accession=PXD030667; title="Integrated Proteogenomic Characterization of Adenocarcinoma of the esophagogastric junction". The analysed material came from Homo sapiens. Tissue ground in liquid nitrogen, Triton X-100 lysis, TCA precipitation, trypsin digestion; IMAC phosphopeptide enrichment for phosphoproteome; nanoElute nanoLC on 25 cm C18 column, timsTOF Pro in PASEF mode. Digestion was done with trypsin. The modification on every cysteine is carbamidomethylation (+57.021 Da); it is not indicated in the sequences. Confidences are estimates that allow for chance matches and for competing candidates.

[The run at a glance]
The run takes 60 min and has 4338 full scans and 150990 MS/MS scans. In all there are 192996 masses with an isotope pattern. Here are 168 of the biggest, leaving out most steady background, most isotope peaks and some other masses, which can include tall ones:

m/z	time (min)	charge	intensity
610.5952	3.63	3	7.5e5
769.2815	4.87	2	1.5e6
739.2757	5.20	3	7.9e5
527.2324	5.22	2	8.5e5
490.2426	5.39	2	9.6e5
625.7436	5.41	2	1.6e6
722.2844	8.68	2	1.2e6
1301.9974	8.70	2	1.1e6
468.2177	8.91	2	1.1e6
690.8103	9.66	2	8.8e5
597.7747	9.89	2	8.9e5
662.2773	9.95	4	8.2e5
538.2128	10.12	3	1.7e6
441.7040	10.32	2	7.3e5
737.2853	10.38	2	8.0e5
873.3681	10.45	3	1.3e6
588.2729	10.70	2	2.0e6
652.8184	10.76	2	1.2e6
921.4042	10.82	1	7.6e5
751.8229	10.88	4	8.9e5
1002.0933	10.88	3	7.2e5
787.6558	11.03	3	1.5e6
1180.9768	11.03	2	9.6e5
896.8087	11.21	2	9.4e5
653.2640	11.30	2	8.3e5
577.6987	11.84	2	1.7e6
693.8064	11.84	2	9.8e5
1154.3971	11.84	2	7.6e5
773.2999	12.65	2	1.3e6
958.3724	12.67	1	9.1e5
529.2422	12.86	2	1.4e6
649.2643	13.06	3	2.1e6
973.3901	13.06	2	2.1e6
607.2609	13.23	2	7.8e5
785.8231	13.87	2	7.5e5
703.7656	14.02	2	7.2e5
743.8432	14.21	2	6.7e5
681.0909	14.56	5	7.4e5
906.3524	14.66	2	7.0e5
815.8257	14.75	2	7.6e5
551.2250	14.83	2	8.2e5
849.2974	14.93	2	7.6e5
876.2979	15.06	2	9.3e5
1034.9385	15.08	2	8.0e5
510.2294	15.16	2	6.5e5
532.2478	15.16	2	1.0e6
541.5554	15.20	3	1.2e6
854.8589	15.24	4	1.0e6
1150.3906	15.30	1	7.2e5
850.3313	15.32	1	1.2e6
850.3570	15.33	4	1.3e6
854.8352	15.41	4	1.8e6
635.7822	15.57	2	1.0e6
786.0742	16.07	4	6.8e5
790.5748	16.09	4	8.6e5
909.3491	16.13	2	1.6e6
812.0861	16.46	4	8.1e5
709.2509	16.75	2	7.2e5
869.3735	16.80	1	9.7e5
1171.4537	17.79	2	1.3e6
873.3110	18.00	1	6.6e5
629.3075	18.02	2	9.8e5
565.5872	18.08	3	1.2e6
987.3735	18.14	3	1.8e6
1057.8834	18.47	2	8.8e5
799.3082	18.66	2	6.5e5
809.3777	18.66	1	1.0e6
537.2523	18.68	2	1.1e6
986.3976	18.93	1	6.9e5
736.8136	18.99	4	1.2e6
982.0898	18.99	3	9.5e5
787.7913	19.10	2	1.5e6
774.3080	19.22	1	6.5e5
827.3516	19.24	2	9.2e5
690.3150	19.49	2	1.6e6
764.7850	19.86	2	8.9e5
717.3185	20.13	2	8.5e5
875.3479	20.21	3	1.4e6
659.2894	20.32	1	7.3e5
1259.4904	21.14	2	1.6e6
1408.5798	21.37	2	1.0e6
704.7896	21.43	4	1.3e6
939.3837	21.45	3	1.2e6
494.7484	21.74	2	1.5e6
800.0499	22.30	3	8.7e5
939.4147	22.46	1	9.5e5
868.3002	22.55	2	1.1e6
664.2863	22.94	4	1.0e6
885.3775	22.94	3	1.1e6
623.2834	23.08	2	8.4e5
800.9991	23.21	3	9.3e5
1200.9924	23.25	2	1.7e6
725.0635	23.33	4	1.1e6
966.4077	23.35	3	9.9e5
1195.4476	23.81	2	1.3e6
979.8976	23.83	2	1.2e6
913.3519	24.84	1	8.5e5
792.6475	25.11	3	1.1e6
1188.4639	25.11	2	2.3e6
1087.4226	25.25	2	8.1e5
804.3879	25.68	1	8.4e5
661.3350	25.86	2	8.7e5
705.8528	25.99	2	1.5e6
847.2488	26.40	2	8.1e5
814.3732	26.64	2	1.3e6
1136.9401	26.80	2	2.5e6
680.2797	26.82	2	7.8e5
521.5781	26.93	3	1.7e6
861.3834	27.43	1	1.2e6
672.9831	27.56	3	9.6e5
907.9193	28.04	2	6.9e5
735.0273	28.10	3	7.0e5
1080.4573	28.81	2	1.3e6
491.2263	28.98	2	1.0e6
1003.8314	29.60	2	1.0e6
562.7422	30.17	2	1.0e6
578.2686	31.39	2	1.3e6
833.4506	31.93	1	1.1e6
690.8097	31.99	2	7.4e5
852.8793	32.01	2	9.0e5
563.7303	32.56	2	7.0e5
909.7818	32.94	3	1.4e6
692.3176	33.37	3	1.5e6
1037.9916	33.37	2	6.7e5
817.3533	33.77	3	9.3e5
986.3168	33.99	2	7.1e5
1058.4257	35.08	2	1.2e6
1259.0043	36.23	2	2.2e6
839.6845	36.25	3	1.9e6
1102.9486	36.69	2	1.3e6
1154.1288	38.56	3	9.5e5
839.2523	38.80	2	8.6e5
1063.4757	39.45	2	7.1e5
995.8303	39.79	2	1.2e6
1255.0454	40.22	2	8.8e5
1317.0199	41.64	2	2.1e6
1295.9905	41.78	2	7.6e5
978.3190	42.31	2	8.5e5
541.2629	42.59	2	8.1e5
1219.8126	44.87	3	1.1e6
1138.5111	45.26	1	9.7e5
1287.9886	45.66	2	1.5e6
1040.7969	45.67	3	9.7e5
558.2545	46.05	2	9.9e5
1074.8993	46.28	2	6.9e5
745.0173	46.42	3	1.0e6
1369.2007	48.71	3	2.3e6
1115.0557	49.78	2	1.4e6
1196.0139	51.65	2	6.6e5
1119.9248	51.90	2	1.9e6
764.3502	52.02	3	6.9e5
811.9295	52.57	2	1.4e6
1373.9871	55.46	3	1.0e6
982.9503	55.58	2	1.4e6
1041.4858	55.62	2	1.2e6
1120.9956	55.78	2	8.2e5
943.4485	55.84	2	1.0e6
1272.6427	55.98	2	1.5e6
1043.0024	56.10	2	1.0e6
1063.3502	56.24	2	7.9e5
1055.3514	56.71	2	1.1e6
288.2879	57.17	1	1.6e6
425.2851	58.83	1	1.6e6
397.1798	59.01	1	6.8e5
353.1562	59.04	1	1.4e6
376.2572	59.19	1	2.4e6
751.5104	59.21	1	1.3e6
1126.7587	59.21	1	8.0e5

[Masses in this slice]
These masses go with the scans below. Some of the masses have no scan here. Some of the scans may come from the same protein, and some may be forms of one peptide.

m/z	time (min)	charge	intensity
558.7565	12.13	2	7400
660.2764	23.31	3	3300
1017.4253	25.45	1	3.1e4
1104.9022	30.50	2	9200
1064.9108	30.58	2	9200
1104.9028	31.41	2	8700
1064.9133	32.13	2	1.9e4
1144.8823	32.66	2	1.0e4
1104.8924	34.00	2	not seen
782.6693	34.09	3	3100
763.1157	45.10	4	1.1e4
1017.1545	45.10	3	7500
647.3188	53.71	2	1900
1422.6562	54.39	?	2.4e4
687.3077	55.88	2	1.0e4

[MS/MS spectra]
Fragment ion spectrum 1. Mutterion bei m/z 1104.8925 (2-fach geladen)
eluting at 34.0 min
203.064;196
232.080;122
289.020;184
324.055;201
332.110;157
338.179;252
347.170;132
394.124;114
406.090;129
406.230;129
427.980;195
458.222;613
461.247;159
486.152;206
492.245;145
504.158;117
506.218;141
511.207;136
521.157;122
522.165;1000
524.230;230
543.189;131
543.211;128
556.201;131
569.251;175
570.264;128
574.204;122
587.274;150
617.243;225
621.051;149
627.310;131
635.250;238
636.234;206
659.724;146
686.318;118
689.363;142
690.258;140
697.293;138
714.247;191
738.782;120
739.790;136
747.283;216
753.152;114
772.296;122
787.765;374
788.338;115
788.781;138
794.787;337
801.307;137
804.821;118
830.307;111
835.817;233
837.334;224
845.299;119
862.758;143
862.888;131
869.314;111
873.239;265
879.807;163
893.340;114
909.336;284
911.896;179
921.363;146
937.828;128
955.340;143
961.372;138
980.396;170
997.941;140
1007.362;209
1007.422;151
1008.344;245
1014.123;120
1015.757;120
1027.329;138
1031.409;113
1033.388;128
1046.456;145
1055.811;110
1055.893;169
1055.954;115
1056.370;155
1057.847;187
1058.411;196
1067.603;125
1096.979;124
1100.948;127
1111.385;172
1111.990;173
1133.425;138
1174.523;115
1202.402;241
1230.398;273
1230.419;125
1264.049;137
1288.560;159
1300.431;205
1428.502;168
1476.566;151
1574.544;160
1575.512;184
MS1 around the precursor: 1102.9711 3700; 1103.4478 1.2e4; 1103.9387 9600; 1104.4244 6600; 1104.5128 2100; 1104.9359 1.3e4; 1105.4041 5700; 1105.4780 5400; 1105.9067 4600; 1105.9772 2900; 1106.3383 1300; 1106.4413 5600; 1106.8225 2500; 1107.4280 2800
Assigned peaks:
522.165	y5+
635.250	y6+
338.179	b3+
873.239	b7+
1230.398	b10+
1574.544	b13+
787.765	b13++
504.158	y5-H2O+
617.243	y6-H2O+
961.372	y9-H2O+
714.247	b12-H2O++
1476.566	b13-H3PO4+
738.782	b13-H3PO4++
1202.402	a10+
1055.893	precursor-H3PO4++
458.222	internal-SQEL
Rank 1: IHSNS(ph)SS(ph)EEVSQELESDDG 0.20; alternatively IHSNS(ph)S(ph)SEEVSQELESDDG 0.20; alternatively IHSNSS(ph)S(ph)EEVSQELESDDG 0.15; alternatively IHSNSSS(ph)EEVS(ph)QELESDDG 0.05
Too few site-determining ions to place the modification firmly.
Source protein: PTB-containing, cubilin and LRP1-interacting protein (PID1, Q7Z2X4), if the peptide is right

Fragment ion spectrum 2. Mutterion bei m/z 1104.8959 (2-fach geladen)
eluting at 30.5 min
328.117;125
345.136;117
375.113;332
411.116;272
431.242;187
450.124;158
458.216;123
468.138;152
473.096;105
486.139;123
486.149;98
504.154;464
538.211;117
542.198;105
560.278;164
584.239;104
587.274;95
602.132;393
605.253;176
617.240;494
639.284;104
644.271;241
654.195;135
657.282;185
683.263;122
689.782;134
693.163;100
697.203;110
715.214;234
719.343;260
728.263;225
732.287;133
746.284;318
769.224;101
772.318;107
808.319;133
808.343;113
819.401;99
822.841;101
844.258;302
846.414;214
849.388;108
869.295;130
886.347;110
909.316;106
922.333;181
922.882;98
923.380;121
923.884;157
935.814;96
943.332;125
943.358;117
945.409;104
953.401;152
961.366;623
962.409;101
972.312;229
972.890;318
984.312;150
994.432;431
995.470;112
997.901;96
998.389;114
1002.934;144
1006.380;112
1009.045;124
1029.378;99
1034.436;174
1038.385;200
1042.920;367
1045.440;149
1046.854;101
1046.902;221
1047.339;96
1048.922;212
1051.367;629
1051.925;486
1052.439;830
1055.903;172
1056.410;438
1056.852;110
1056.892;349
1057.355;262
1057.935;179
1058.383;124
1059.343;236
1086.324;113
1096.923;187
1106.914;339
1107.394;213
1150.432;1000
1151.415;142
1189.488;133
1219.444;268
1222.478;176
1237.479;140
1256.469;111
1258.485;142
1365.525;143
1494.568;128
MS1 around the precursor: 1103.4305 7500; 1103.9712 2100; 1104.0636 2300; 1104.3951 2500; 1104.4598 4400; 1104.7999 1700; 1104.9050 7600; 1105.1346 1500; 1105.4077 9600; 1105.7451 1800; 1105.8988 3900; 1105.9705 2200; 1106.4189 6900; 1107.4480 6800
Assigned peaks:
473.096	y4+
602.132	y5+
715.214	y6+
844.258	y7+
972.312	y8+
1059.343	y9+
922.333	b8+
1051.367	b9+
1150.432	b10+
1237.479	b11+
1365.525	b12+
683.263	b12++
1494.568	b13+
375.113	y4-H3PO4+
504.154	y5-H3PO4+
617.240	y6-H3PO4+
697.203	y6-H2O+
746.284	y7-H3PO4+
961.366	y9-H3PO4+
1189.488	y11-H3PO4+
953.401	b9-H3PO4+
1219.444	b11-H2O+
943.358	b16-H2O++
1058.383	b18-H2O++
1055.903	precursor-H3PO4++
345.136	internal-SQE
Rank 1: IHSNS(ph)SSEEVSQELES(ph)DDG 0.25; alternatively IHSNSS(ph)SEEVSQELES(ph)DDG 0.25; alternatively IHS(ph)NSSSEEVSQELES(ph)DDG 0.20; alternatively IHSNSSS(ph)EEVSQELES(ph)DDG 0.15
Too few site-determining ions to place the modification firmly.
Source protein: PTB-containing, cubilin and LRP1-interacting protein (PID1, Q7Z2X4)

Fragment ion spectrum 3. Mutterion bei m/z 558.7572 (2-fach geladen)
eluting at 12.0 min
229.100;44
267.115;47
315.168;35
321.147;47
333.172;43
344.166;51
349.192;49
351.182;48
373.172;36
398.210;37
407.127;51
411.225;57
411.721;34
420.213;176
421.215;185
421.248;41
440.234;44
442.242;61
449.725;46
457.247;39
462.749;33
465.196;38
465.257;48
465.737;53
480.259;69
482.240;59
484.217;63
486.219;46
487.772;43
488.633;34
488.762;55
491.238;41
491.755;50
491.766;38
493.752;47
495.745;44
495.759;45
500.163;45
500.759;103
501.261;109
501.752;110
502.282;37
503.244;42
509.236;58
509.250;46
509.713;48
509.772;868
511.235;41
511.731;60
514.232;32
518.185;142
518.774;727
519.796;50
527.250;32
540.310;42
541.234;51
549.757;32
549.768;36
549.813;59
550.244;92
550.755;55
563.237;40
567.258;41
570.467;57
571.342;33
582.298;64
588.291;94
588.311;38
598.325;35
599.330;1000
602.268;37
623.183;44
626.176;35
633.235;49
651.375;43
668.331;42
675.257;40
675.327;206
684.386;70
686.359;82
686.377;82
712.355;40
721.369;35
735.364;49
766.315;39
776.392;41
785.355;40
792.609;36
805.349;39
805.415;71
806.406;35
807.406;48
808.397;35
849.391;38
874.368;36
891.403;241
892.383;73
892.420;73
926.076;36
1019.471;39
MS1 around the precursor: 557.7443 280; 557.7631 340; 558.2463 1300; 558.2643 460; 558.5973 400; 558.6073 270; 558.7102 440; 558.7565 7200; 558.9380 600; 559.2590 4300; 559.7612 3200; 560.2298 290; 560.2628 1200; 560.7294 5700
Assigned peaks:
502.282	y4+
599.330	y5+
351.182	b3+
518.185	b4+
582.298	y5-NH3+
805.415	y7-H3PO4+
333.172	b3-H2O+
420.213	b4-H3PO4+
509.772	precursor-H3PO4++
549.757	precursor-H2O++
550.244	precursor-NH3++
Rank 1: GRHS(ph)PPMVR 0.95
Source protein: Phosphoribosyl pyrophosphate synthase-associated protein 2 (PRPSAP2, O60256)

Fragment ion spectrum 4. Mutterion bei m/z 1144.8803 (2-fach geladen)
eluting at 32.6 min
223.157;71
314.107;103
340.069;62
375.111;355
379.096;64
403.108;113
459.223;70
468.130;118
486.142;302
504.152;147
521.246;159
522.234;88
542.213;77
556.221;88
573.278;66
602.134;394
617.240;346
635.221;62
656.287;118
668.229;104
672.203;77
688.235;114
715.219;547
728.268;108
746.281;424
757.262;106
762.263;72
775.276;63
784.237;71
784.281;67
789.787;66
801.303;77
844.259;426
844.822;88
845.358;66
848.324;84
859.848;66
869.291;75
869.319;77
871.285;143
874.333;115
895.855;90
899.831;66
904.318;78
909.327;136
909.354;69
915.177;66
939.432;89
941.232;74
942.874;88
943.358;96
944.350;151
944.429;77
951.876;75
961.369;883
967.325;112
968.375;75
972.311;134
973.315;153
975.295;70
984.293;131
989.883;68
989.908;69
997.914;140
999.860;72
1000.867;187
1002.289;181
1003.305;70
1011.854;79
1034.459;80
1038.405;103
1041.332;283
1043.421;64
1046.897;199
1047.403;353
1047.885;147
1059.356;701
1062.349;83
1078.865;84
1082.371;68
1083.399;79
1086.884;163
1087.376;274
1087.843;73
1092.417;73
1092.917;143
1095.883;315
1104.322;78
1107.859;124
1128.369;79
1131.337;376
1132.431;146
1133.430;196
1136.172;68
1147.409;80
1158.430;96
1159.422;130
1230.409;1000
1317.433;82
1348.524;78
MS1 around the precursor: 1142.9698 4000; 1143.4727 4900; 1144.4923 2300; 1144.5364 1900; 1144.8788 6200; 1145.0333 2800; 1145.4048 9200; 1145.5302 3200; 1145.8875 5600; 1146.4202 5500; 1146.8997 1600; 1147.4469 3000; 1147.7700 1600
Assigned peaks:
602.134	y5+
715.219	y6+
844.259	y7+
972.311	y8+
1059.356	y9+
1158.430	y10+
1002.289	b8+
1131.337	b9+
1230.409	b10+
1317.433	b11+
375.111	y4-H3PO4+
504.152	y5-H3PO4+
617.240	y6-H3PO4+
746.281	y7-H3PO4+
874.333	y8-H3PO4+
961.369	y9-H3PO4+
1041.332	y9-H2O+
521.246	b5-H3PO4+
688.235	b6-H3PO4+
775.276	b7-H3PO4+
904.318	b8-H3PO4+
984.293	b8-H2O+
1132.431	b10-H3PO4+
859.848	b15-H3PO4++
899.831	b15-H2O++
943.358	b16-H3PO4++
1000.867	b17-H3PO4++
223.157	a2+
1095.883	precursor-H3PO4++
973.315	y8+ isotope
1133.430	b10-H3PO4+ isotope
Rank 1: IHSNS(ph)S(ph)SEEVSQELES(ph)DDG 0.45; alternatively IHS(ph)NSS(ph)SEEVSQELES(ph)DDG 0.30; alternatively IHSNS(ph)SS(ph)EEVSQELES(ph)DDG 0.10; alternatively IHS(ph)NSSS(ph)EEVSQELES(ph)DDG 0.10
Too few site-determining ions to place the modification firmly.
Source protein: PTB-containing, cubilin and LRP1-interacting protein (PID1, Q7Z2X4)

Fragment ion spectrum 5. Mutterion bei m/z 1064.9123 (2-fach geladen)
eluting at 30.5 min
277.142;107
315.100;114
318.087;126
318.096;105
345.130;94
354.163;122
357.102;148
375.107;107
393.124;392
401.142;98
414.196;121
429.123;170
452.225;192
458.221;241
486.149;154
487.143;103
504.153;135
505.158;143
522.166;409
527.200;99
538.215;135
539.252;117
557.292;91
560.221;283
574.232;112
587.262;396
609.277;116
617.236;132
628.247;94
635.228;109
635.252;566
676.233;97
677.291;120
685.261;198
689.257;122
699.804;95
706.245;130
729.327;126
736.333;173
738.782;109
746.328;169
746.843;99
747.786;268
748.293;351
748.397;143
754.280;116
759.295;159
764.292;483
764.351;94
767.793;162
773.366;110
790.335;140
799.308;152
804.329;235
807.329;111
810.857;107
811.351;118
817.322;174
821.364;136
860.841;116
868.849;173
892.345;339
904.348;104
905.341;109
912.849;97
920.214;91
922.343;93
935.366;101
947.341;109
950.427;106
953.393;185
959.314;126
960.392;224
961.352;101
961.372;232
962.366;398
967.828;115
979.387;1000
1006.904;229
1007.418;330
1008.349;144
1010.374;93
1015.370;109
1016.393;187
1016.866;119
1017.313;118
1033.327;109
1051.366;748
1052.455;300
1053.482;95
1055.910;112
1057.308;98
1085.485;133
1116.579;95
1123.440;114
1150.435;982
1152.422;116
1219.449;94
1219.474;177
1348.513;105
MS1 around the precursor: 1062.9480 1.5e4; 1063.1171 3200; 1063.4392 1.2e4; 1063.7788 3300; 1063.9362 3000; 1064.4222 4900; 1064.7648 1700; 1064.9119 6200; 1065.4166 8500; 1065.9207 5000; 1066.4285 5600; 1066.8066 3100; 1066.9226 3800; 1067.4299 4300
Assigned peaks:
393.124	y4+
522.166	y5+
635.252	y6+
764.292	y7+
892.345	y8+
979.387	y9+
1008.349	y18++
452.225	b4+
539.252	b5+
706.245	b6+
1051.366	b9+
1150.435	b10+
747.786	b13++
804.329	b14++
868.849	b15++
375.107	y4-H2O+
504.153	y5-H2O+
617.236	y6-H2O+
961.372	y9-H2O+
962.366	y9-NH3+
953.393	b9-H3PO4+
1052.455	b10-H3PO4+
1219.474	b11-H2O+
1348.513	b12-NH3+
738.782	b13-H2O++
1055.910	precursor-H2O++
458.221	internal-SQEL
748.293	b13++ isotope
Rank 1: IHSNSS(ph)SEEVSQELESDDG 0.55; alternatively IHSNSSS(ph)EEVSQELESDDG 0.35; alternatively IHSNS(ph)SSEEVSQELESDDG 0.10
Too few site-determining ions to place the modification firmly.
Source protein: PTB-containing, cubilin and LRP1-interacting protein (PID1, Q7Z2X4)

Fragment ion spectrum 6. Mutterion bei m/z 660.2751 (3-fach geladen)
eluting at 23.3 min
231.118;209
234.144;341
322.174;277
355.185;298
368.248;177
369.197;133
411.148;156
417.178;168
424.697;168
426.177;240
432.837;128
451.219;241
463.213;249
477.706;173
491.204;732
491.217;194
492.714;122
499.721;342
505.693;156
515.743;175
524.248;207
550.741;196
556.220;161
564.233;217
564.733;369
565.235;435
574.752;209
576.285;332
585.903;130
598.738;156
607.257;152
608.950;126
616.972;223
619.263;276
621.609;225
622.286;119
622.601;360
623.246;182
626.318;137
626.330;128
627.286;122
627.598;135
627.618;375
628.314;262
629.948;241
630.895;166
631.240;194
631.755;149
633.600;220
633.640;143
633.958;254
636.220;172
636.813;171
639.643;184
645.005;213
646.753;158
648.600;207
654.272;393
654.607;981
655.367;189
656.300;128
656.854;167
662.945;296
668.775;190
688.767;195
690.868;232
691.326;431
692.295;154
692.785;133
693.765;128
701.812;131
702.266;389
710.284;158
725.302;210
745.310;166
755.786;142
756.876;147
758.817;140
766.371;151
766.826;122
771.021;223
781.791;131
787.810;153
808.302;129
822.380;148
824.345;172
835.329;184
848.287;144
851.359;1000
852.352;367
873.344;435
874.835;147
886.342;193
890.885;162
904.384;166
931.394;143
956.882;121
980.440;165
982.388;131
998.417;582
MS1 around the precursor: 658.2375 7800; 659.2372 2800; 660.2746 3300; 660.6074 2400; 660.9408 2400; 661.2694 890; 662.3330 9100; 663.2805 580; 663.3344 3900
Assigned peaks:
234.144	y2+
463.213	y4+
691.326	y6+
851.359	y7+
426.177	y7++
998.417	y8+
499.721	y8++
564.233	y9++
692.785	y11++
852.352	b6+
491.204	b7++
564.733	b8++
702.266	b10++
758.817	b11++
873.344	b13++
417.178	y7-H2O++
619.263	y10-H2O++
626.330	b5-H3PO4+
835.329	b6-NH3+
515.743	b8-H3PO4++
556.220	b8-NH3++
693.765	b10-NH3++
824.345	b13-H3PO4++
627.618	precursor-H3PO4+++
654.272	precursor-H2O+++
654.607	precursor-NH3+++
565.235	b8++ isotope
Rank 1: KRT(ph)EEQEFCDLNDSK 0.99
Source protein: tRNA-uridine aminocarboxypropyltransferase 1 (DTWD1, Q8N5C7)

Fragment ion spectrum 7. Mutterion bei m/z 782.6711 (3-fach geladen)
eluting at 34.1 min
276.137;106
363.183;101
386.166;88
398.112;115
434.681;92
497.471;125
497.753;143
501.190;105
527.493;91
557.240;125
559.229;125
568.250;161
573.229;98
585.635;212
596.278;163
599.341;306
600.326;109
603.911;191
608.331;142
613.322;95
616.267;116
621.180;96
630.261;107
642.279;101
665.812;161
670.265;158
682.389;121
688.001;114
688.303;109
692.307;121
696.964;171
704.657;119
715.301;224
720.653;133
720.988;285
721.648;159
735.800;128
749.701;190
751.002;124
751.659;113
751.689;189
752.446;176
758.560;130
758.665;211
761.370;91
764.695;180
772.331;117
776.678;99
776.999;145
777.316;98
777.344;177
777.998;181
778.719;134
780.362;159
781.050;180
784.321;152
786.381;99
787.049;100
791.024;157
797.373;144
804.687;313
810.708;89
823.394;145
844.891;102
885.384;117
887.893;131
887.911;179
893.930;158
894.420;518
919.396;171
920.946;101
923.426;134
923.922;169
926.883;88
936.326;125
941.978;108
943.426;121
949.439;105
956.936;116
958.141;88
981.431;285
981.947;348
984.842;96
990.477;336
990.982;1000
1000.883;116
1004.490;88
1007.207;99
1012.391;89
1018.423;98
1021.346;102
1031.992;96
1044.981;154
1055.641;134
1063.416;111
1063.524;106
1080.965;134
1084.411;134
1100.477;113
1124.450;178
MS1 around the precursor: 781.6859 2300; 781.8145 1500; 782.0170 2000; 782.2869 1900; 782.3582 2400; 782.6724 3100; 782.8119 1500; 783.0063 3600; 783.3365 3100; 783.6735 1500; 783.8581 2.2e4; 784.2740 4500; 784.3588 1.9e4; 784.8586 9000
Assigned peaks:
599.341	y5+
616.267	y10++
665.812	y11++
823.394	y14++
887.893	y15++
923.426	y16++
1044.981	y18++
386.166	b4+
501.190	b5+
885.384	y7-H2O+
776.678	precursor-H2O+++
776.999	precursor-NH3+++
923.922	y16++ isotope
Rank 1: GEAQDAESDLVDGRHS(ph)PPMVR 0.65
Source protein: Phosphoribosyl pyrophosphate synthase-associated protein 2 (PRPSAP2, O60256), if the peptide is right

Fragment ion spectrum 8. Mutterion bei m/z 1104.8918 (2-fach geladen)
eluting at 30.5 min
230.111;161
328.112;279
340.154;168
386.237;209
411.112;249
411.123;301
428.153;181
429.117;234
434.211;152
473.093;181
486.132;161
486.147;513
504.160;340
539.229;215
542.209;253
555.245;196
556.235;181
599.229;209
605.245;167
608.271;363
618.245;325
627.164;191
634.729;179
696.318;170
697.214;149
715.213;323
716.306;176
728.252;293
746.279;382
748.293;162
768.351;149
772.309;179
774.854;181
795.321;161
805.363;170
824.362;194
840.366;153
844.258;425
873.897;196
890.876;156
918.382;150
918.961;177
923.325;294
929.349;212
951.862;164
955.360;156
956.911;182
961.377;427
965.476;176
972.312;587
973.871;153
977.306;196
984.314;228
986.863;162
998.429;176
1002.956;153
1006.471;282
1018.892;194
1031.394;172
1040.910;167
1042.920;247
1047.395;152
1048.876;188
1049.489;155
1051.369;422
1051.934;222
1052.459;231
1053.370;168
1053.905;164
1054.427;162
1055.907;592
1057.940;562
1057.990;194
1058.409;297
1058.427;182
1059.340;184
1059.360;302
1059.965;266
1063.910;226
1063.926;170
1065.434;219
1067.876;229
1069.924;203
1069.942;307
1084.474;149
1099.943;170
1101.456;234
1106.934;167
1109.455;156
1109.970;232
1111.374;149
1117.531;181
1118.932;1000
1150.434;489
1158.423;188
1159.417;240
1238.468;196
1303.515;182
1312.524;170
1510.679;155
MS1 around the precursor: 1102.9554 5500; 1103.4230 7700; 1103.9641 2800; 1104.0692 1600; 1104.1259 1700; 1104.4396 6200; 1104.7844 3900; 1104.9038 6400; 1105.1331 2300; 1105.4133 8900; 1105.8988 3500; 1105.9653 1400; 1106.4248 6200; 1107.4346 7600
Assigned peaks:
473.093	y4+
715.213	y6+
844.258	y7+
972.312	y8+
1059.360	y9+
1158.423	y10+
1051.369	b9+
1150.434	b10+
504.160	y5-H3PO4+
697.214	y6-H2O+
746.279	y7-H3PO4+
961.377	y9-H3PO4+
434.211	b4-H3PO4+
608.271	b6-H3PO4+
824.362	b8-H3PO4+
1052.459	b10-H3PO4+
795.321	b14-H2O++
1055.907	precursor-H3PO4++
1159.417	y10+ isotope
Rank 1: IHS(ph)NSSSEEVSQELES(ph)DDG 0.35; alternatively IHSNS(ph)SSEEVSQELES(ph)DDG 0.25; alternatively IHSNSS(ph)SEEVSQELES(ph)DDG 0.15; alternatively IHSNSSS(ph)EEVSQELES(ph)DDG 0.15
Too few site-determining ions to place the modification firmly.
Source protein: PTB-containing, cubilin and LRP1-interacting protein (PID1, Q7Z2X4)

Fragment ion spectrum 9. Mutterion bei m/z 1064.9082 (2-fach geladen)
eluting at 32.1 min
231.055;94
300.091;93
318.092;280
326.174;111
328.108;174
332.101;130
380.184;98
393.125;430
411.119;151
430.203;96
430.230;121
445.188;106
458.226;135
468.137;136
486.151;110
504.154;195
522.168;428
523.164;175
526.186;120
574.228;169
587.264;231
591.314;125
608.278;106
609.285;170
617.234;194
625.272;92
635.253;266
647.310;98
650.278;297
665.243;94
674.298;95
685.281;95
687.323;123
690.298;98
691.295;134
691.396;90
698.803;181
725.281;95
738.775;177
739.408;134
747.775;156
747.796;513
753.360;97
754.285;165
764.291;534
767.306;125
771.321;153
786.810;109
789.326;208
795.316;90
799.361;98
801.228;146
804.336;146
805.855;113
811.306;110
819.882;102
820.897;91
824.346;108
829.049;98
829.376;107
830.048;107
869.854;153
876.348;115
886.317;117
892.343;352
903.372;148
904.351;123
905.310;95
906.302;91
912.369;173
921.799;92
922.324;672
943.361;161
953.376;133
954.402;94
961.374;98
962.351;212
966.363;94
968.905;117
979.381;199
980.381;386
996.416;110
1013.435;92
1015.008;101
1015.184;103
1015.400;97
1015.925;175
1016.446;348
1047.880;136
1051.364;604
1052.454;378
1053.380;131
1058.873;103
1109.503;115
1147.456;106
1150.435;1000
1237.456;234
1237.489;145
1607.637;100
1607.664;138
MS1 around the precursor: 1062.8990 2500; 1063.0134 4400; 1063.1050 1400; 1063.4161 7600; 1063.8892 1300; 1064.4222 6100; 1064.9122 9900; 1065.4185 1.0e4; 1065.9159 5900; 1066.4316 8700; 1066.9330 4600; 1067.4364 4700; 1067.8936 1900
Assigned peaks:
393.125	y4+
522.168	y5+
635.253	y6+
764.291	y7+
892.343	y8+
979.381	y9+
922.324	b8+
1051.364	b9+
526.186	b9++
1150.435	b10+
1237.489	b11+
747.796	b13++
1607.664	b14+
804.336	b14++
912.369	b16++
504.154	y5-H2O+
617.234	y6-H2O+
961.374	y9-H2O+
962.351	y9-NH3+
608.278	b6-H3PO4+
824.346	b8-H3PO4+
905.310	b8-NH3+
1052.454	b10-H3PO4+
698.803	b13-H3PO4++
738.775	b13-H2O++
795.316	b14-H2O++
819.882	b15-H3PO4++
903.372	b16-H2O++
1015.925	precursor-H3PO4++
318.092	internal-SDD
458.226	internal-SQEL
Rank 1: IHSNS(ph)SSEEVSQELESDDG 0.25; alternatively IHSNSS(ph)SEEVSQELESDDG 0.25; alternatively IHSNSSS(ph)EEVSQELESDDG 0.25; alternatively IHS(ph)NSSSEEVSQELESDDG 0.20
Too few site-determining ions to place the modification firmly.
Source protein: PTB-containing, cubilin and LRP1-interacting protein (PID1, Q7Z2X4)

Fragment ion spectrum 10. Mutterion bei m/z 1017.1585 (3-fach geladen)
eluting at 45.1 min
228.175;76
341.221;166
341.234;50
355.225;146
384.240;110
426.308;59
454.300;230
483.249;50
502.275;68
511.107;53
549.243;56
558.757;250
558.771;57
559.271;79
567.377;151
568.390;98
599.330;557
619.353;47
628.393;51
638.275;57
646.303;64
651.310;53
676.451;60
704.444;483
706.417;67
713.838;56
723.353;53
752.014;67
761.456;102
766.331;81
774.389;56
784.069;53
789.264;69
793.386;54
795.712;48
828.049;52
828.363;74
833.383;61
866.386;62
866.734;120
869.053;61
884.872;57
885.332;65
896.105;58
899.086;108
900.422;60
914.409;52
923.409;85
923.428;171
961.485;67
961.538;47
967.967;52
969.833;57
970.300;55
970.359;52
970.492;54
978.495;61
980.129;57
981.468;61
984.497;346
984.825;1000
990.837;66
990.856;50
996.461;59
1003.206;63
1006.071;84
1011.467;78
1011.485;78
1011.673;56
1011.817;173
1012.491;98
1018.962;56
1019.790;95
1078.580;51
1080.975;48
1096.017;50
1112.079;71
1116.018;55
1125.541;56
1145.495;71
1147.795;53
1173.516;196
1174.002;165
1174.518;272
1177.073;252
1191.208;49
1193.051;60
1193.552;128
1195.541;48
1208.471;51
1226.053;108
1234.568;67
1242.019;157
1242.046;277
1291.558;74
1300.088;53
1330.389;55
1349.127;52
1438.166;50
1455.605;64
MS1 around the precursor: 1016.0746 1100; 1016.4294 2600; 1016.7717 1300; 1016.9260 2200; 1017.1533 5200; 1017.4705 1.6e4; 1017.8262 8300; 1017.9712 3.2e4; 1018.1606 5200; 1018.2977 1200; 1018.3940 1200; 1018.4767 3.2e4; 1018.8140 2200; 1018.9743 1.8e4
Assigned peaks:
502.275	y4+
599.330	y5+
766.331	y6+
558.757	y9++
923.428	y16++
1173.516	y21++
1242.046	y22++
454.300	b5+
567.377	b6+
704.444	b7+
761.456	b8+
961.538	b10+
1226.053	b23++
1438.166	b27++
713.838	y12-NH3++
774.389	y14-H3PO4++
914.409	y16-H2O++
1096.017	y20-H3PO4++
1193.051	y22-H3PO4++
1177.073	b23-H3PO4++
426.308	a5+
676.451	a7+
984.497	precursor-H3PO4+++
1011.485	precursor-NH3+++
984.825	precursor-H3PO4+++ isotope
1011.817	precursor-NH3+++ isotope
1193.552	y22-H3PO4++ isotope
Rank 1: LGIAVIHGEAQDAESDLVDGRHS(ph)PPMVR 0.85
Source protein: Phosphoribosyl pyrophosphate synthase-associated protein 2 (PRPSAP2, O60256)

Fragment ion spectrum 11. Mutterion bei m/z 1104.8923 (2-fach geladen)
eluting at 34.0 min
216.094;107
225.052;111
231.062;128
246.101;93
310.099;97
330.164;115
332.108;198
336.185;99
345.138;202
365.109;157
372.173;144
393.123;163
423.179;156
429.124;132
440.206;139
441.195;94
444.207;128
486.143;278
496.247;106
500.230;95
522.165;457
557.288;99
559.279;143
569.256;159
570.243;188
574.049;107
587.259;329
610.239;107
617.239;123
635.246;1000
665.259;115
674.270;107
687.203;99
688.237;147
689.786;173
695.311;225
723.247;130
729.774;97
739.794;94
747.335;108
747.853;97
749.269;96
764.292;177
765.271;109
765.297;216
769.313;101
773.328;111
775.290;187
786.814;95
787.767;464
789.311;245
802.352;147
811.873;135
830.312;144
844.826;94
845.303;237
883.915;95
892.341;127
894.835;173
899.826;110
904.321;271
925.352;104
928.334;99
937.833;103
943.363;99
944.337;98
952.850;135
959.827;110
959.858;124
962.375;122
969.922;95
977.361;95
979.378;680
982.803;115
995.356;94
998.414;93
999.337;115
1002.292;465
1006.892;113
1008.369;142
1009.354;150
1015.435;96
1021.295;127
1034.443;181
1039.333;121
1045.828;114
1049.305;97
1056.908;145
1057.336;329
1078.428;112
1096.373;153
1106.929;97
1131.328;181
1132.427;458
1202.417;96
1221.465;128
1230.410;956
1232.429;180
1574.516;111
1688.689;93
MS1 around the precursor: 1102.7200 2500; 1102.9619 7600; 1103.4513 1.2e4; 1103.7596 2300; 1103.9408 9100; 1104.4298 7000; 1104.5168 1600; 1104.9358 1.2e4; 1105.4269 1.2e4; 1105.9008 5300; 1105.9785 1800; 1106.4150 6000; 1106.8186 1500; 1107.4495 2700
Assigned peaks:
393.123	y4+
522.165	y5+
635.246	y6+
764.292	y7+
892.341	y8+
979.378	y9+
1002.292	b8+
1131.328	b9+
1230.410	b10+
723.247	b12++
1574.516	b13+
787.767	b13++
617.239	y6-H2O+
1039.333	y18-H2O++
688.237	b6-H3PO4+
904.321	b8-H3PO4+
1132.427	b10-H3PO4+
899.826	b15-H2O++
1096.373	precursor-NH3++
216.094	internal-SQ
330.164	internal-LES
332.108	internal-ESD
345.138	internal-SQE
372.173	internal-ELE
444.207	internal-EVSQ
500.230	internal-QELE
Rank 1: IHSNS(ph)S(ph)SEEVSQELESDDG 0.30; alternatively IHS(ph)NSS(ph)SEEVSQELESDDG 0.20; alternatively IHS(ph)NS(ph)SSEEVSQELESDDG 0.20; alternatively IHS(ph)NSSS(ph)EEVSQELESDDG 0.10
Too few site-determining ions to place the modification firmly.
Source protein: PTB-containing, cubilin and LRP1-interacting protein (PID1, Q7Z2X4)

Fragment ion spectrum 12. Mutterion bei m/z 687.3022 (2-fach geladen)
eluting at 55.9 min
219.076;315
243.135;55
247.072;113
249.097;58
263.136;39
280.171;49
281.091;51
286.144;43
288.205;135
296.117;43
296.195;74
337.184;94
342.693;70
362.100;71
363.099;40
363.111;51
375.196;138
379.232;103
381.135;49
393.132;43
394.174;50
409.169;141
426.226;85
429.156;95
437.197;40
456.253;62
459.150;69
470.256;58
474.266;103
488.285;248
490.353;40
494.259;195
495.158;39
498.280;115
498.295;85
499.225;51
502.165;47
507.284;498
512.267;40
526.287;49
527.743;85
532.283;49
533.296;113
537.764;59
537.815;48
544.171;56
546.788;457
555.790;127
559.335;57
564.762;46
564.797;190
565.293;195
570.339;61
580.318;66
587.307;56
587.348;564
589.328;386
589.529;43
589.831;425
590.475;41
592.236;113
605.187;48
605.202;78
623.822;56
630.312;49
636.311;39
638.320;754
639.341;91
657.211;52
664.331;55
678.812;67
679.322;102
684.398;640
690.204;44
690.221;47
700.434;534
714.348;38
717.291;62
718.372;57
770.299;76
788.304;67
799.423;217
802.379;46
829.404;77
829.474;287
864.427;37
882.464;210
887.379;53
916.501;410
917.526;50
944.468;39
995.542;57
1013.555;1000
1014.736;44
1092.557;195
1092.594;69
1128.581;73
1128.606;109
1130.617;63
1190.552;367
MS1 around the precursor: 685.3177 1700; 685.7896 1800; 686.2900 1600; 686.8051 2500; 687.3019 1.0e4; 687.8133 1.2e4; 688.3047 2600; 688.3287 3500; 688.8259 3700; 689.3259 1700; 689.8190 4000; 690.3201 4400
Assigned peaks:
375.196	y3+
474.266	y4+
587.348	y5+
684.398	y6+
799.423	y7+
281.091	b2+
394.174	b3+
690.221	b5+
456.253	y4-H2O+
882.464	y8-H3PO4+
995.542	y9-H3PO4+
498.280	y9-H3PO4++
296.195	b3-H3PO4+
592.236	b5-H3PO4+
802.379	b7-H3PO4+
638.320	precursor-H3PO4++
Rank 1: LS(ph)LT(ph)DPLVAER 0.99
Source protein: Platelet glycoprotein Ib beta chain (GP1BB, P13224)
Apparently also in the isolation window: DMDPSELVEALR, 2+, precursor 687.82. Ions: b2+ 247.072, b3+ 362.100, b4+ 459.150, y6+ 700.434, y7+ 829.474, b8+ 887.379, y8+ 916.501, y9+ 1013.555, y10+ 1128.581

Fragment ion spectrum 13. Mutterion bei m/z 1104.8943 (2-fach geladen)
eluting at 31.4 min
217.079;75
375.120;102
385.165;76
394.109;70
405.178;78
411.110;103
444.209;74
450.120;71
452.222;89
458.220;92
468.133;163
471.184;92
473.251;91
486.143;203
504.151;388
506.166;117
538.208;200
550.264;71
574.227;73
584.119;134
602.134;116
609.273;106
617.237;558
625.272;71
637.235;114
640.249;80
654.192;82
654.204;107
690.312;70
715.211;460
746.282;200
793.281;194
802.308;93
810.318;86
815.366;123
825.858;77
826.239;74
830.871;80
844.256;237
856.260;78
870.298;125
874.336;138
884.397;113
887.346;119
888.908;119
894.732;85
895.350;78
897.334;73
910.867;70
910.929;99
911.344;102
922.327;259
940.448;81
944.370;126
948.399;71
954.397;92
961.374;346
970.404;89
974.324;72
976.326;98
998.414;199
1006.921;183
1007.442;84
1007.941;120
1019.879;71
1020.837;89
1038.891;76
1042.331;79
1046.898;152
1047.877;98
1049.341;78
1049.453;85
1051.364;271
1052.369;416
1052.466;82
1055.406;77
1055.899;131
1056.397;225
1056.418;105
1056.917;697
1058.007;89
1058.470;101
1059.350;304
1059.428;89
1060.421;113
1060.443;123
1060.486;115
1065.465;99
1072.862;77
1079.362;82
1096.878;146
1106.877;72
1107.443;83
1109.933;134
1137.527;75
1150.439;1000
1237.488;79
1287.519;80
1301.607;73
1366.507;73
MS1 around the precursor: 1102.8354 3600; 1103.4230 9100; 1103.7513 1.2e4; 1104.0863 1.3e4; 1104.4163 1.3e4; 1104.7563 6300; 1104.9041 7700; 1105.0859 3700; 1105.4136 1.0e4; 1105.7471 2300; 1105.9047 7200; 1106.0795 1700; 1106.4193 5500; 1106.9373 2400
Assigned peaks:
602.134	y5+
715.211	y6+
844.256	y7+
1059.350	y9+
452.222	b4+
793.281	b7+
922.327	b8+
1051.364	b9+
1150.439	b10+
1237.488	b11+
375.120	y4-H3PO4+
504.151	y5-H3PO4+
584.119	y5-H2O+
617.237	y6-H3PO4+
746.282	y7-H3PO4+
826.239	y7-H2O+
874.336	y8-H3PO4+
961.374	y9-H3PO4+
1042.331	y9-NH3+
1060.443	y10-H3PO4+
1052.466	b10-H3PO4+
1055.899	precursor-H3PO4++
444.209	internal-EVSQ
458.220	internal-SQEL
1056.397	precursor-H3PO4++ isotope
Rank 1: IHSNS(ph)SSEEVSQELES(ph)DDG 0.45; alternatively IHSNSS(ph)SEEVSQELES(ph)DDG 0.30; alternatively IHSNSSS(ph)EEVSQELES(ph)DDG 0.20; alternatively IHS(ph)NSSSEEVSQELES(ph)DDG 0.05
Too few site-determining ions to place the modification firmly.
Source protein: PTB-containing, cubilin and LRP1-interacting protein (PID1, Q7Z2X4)

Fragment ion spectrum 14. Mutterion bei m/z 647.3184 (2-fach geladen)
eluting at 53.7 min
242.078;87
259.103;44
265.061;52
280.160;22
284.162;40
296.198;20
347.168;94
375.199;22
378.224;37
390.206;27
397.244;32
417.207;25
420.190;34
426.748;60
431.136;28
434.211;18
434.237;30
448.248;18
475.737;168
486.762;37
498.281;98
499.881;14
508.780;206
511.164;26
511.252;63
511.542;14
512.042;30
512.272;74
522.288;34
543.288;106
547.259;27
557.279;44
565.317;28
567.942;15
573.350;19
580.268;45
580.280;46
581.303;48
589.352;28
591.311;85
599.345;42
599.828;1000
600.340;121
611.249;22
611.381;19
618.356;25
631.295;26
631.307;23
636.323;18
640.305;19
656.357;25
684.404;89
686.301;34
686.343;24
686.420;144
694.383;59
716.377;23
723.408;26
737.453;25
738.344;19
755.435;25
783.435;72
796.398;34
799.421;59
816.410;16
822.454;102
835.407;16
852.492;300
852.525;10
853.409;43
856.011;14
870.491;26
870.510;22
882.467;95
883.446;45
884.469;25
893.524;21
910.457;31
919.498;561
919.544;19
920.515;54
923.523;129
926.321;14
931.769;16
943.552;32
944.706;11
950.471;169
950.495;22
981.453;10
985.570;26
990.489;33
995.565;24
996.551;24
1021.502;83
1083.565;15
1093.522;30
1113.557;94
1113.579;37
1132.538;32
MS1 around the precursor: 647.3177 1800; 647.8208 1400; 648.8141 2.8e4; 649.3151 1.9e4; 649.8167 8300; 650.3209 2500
Against scan 12, the neutral mass is about 79.97 Da lighter. Recurring here: that scan's y3+, y6+ and y7+.
Assigned peaks:
375.199	y3+
684.404	y6+
799.421	y7+
1093.522	y9+
547.259	y9++
990.489	b9+
882.467	y8-H3PO4+
995.565	y9-H3PO4+
498.281	y9-H3PO4++
296.198	b3-H2O+
397.244	b4-H3PO4+
512.272	b5-H3PO4+
Rank 1: LSLT(ph)DPLVAER 0.90
Source protein: Platelet glycoprotein Ib beta chain (GP1BB, P13224)

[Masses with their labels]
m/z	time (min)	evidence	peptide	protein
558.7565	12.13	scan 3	GRHS(ph)PPMVR	PRPSAP2
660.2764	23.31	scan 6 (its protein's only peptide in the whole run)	KRT(ph)EEQEFCDLNDSK	DTWD1 (rests on one peptide)
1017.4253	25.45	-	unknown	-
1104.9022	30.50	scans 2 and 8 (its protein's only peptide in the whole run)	IHS(ph)NSSSEEVSQELES(ph)DDG (site uncertain)	PID1 (rests on one peptide)
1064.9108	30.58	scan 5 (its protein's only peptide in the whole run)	IHSNSS(ph)SEEVSQELESDDG (site uncertain)	PID1 (rests on one peptide)
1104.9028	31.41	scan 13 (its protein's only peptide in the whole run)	IHSNS(ph)SSEEVSQELES(ph)DDG (site uncertain)	PID1 (rests on one peptide)
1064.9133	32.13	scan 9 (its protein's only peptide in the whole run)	IHSNS(ph)SSEEVSQELESDDG (site uncertain)	PID1 (rests on one peptide)
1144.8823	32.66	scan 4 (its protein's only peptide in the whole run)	IHSNS(ph)S(ph)SEEVSQELES(ph)DDG (site uncertain)	PID1 (rests on one peptide)
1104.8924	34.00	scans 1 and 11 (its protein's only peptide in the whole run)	IHSNS(ph)S(ph)SEEVSQELESDDG (site uncertain)	PID1 (rests on one peptide)
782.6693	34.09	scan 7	GEAQDAESDLVDGRHS(ph)PPMVR (uncertain)	PRPSAP2, if the peptide is right
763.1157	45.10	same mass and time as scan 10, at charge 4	LGIAVIHGEAQDAESDLVDGRHS(ph)PPMVR	PRPSAP2
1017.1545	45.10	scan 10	LGIAVIHGEAQDAESDLVDGRHS(ph)PPMVR	PRPSAP2
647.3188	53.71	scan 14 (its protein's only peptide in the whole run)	LSLT(ph)DPLVAER	GP1BB (rests on one peptide)
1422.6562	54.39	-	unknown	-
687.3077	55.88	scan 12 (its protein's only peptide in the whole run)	LS(ph)LT(ph)DPLVAER	GP1BB (rests on one peptide)

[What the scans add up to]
- Scans 3 and 10: 2 peptides of Phosphoribosyl pyrophosphate synthase-associated protein 2 (PRPSAP2, O60256). These scans cover residues 205-232 of its 369 residues. Scan 7 may belong here too.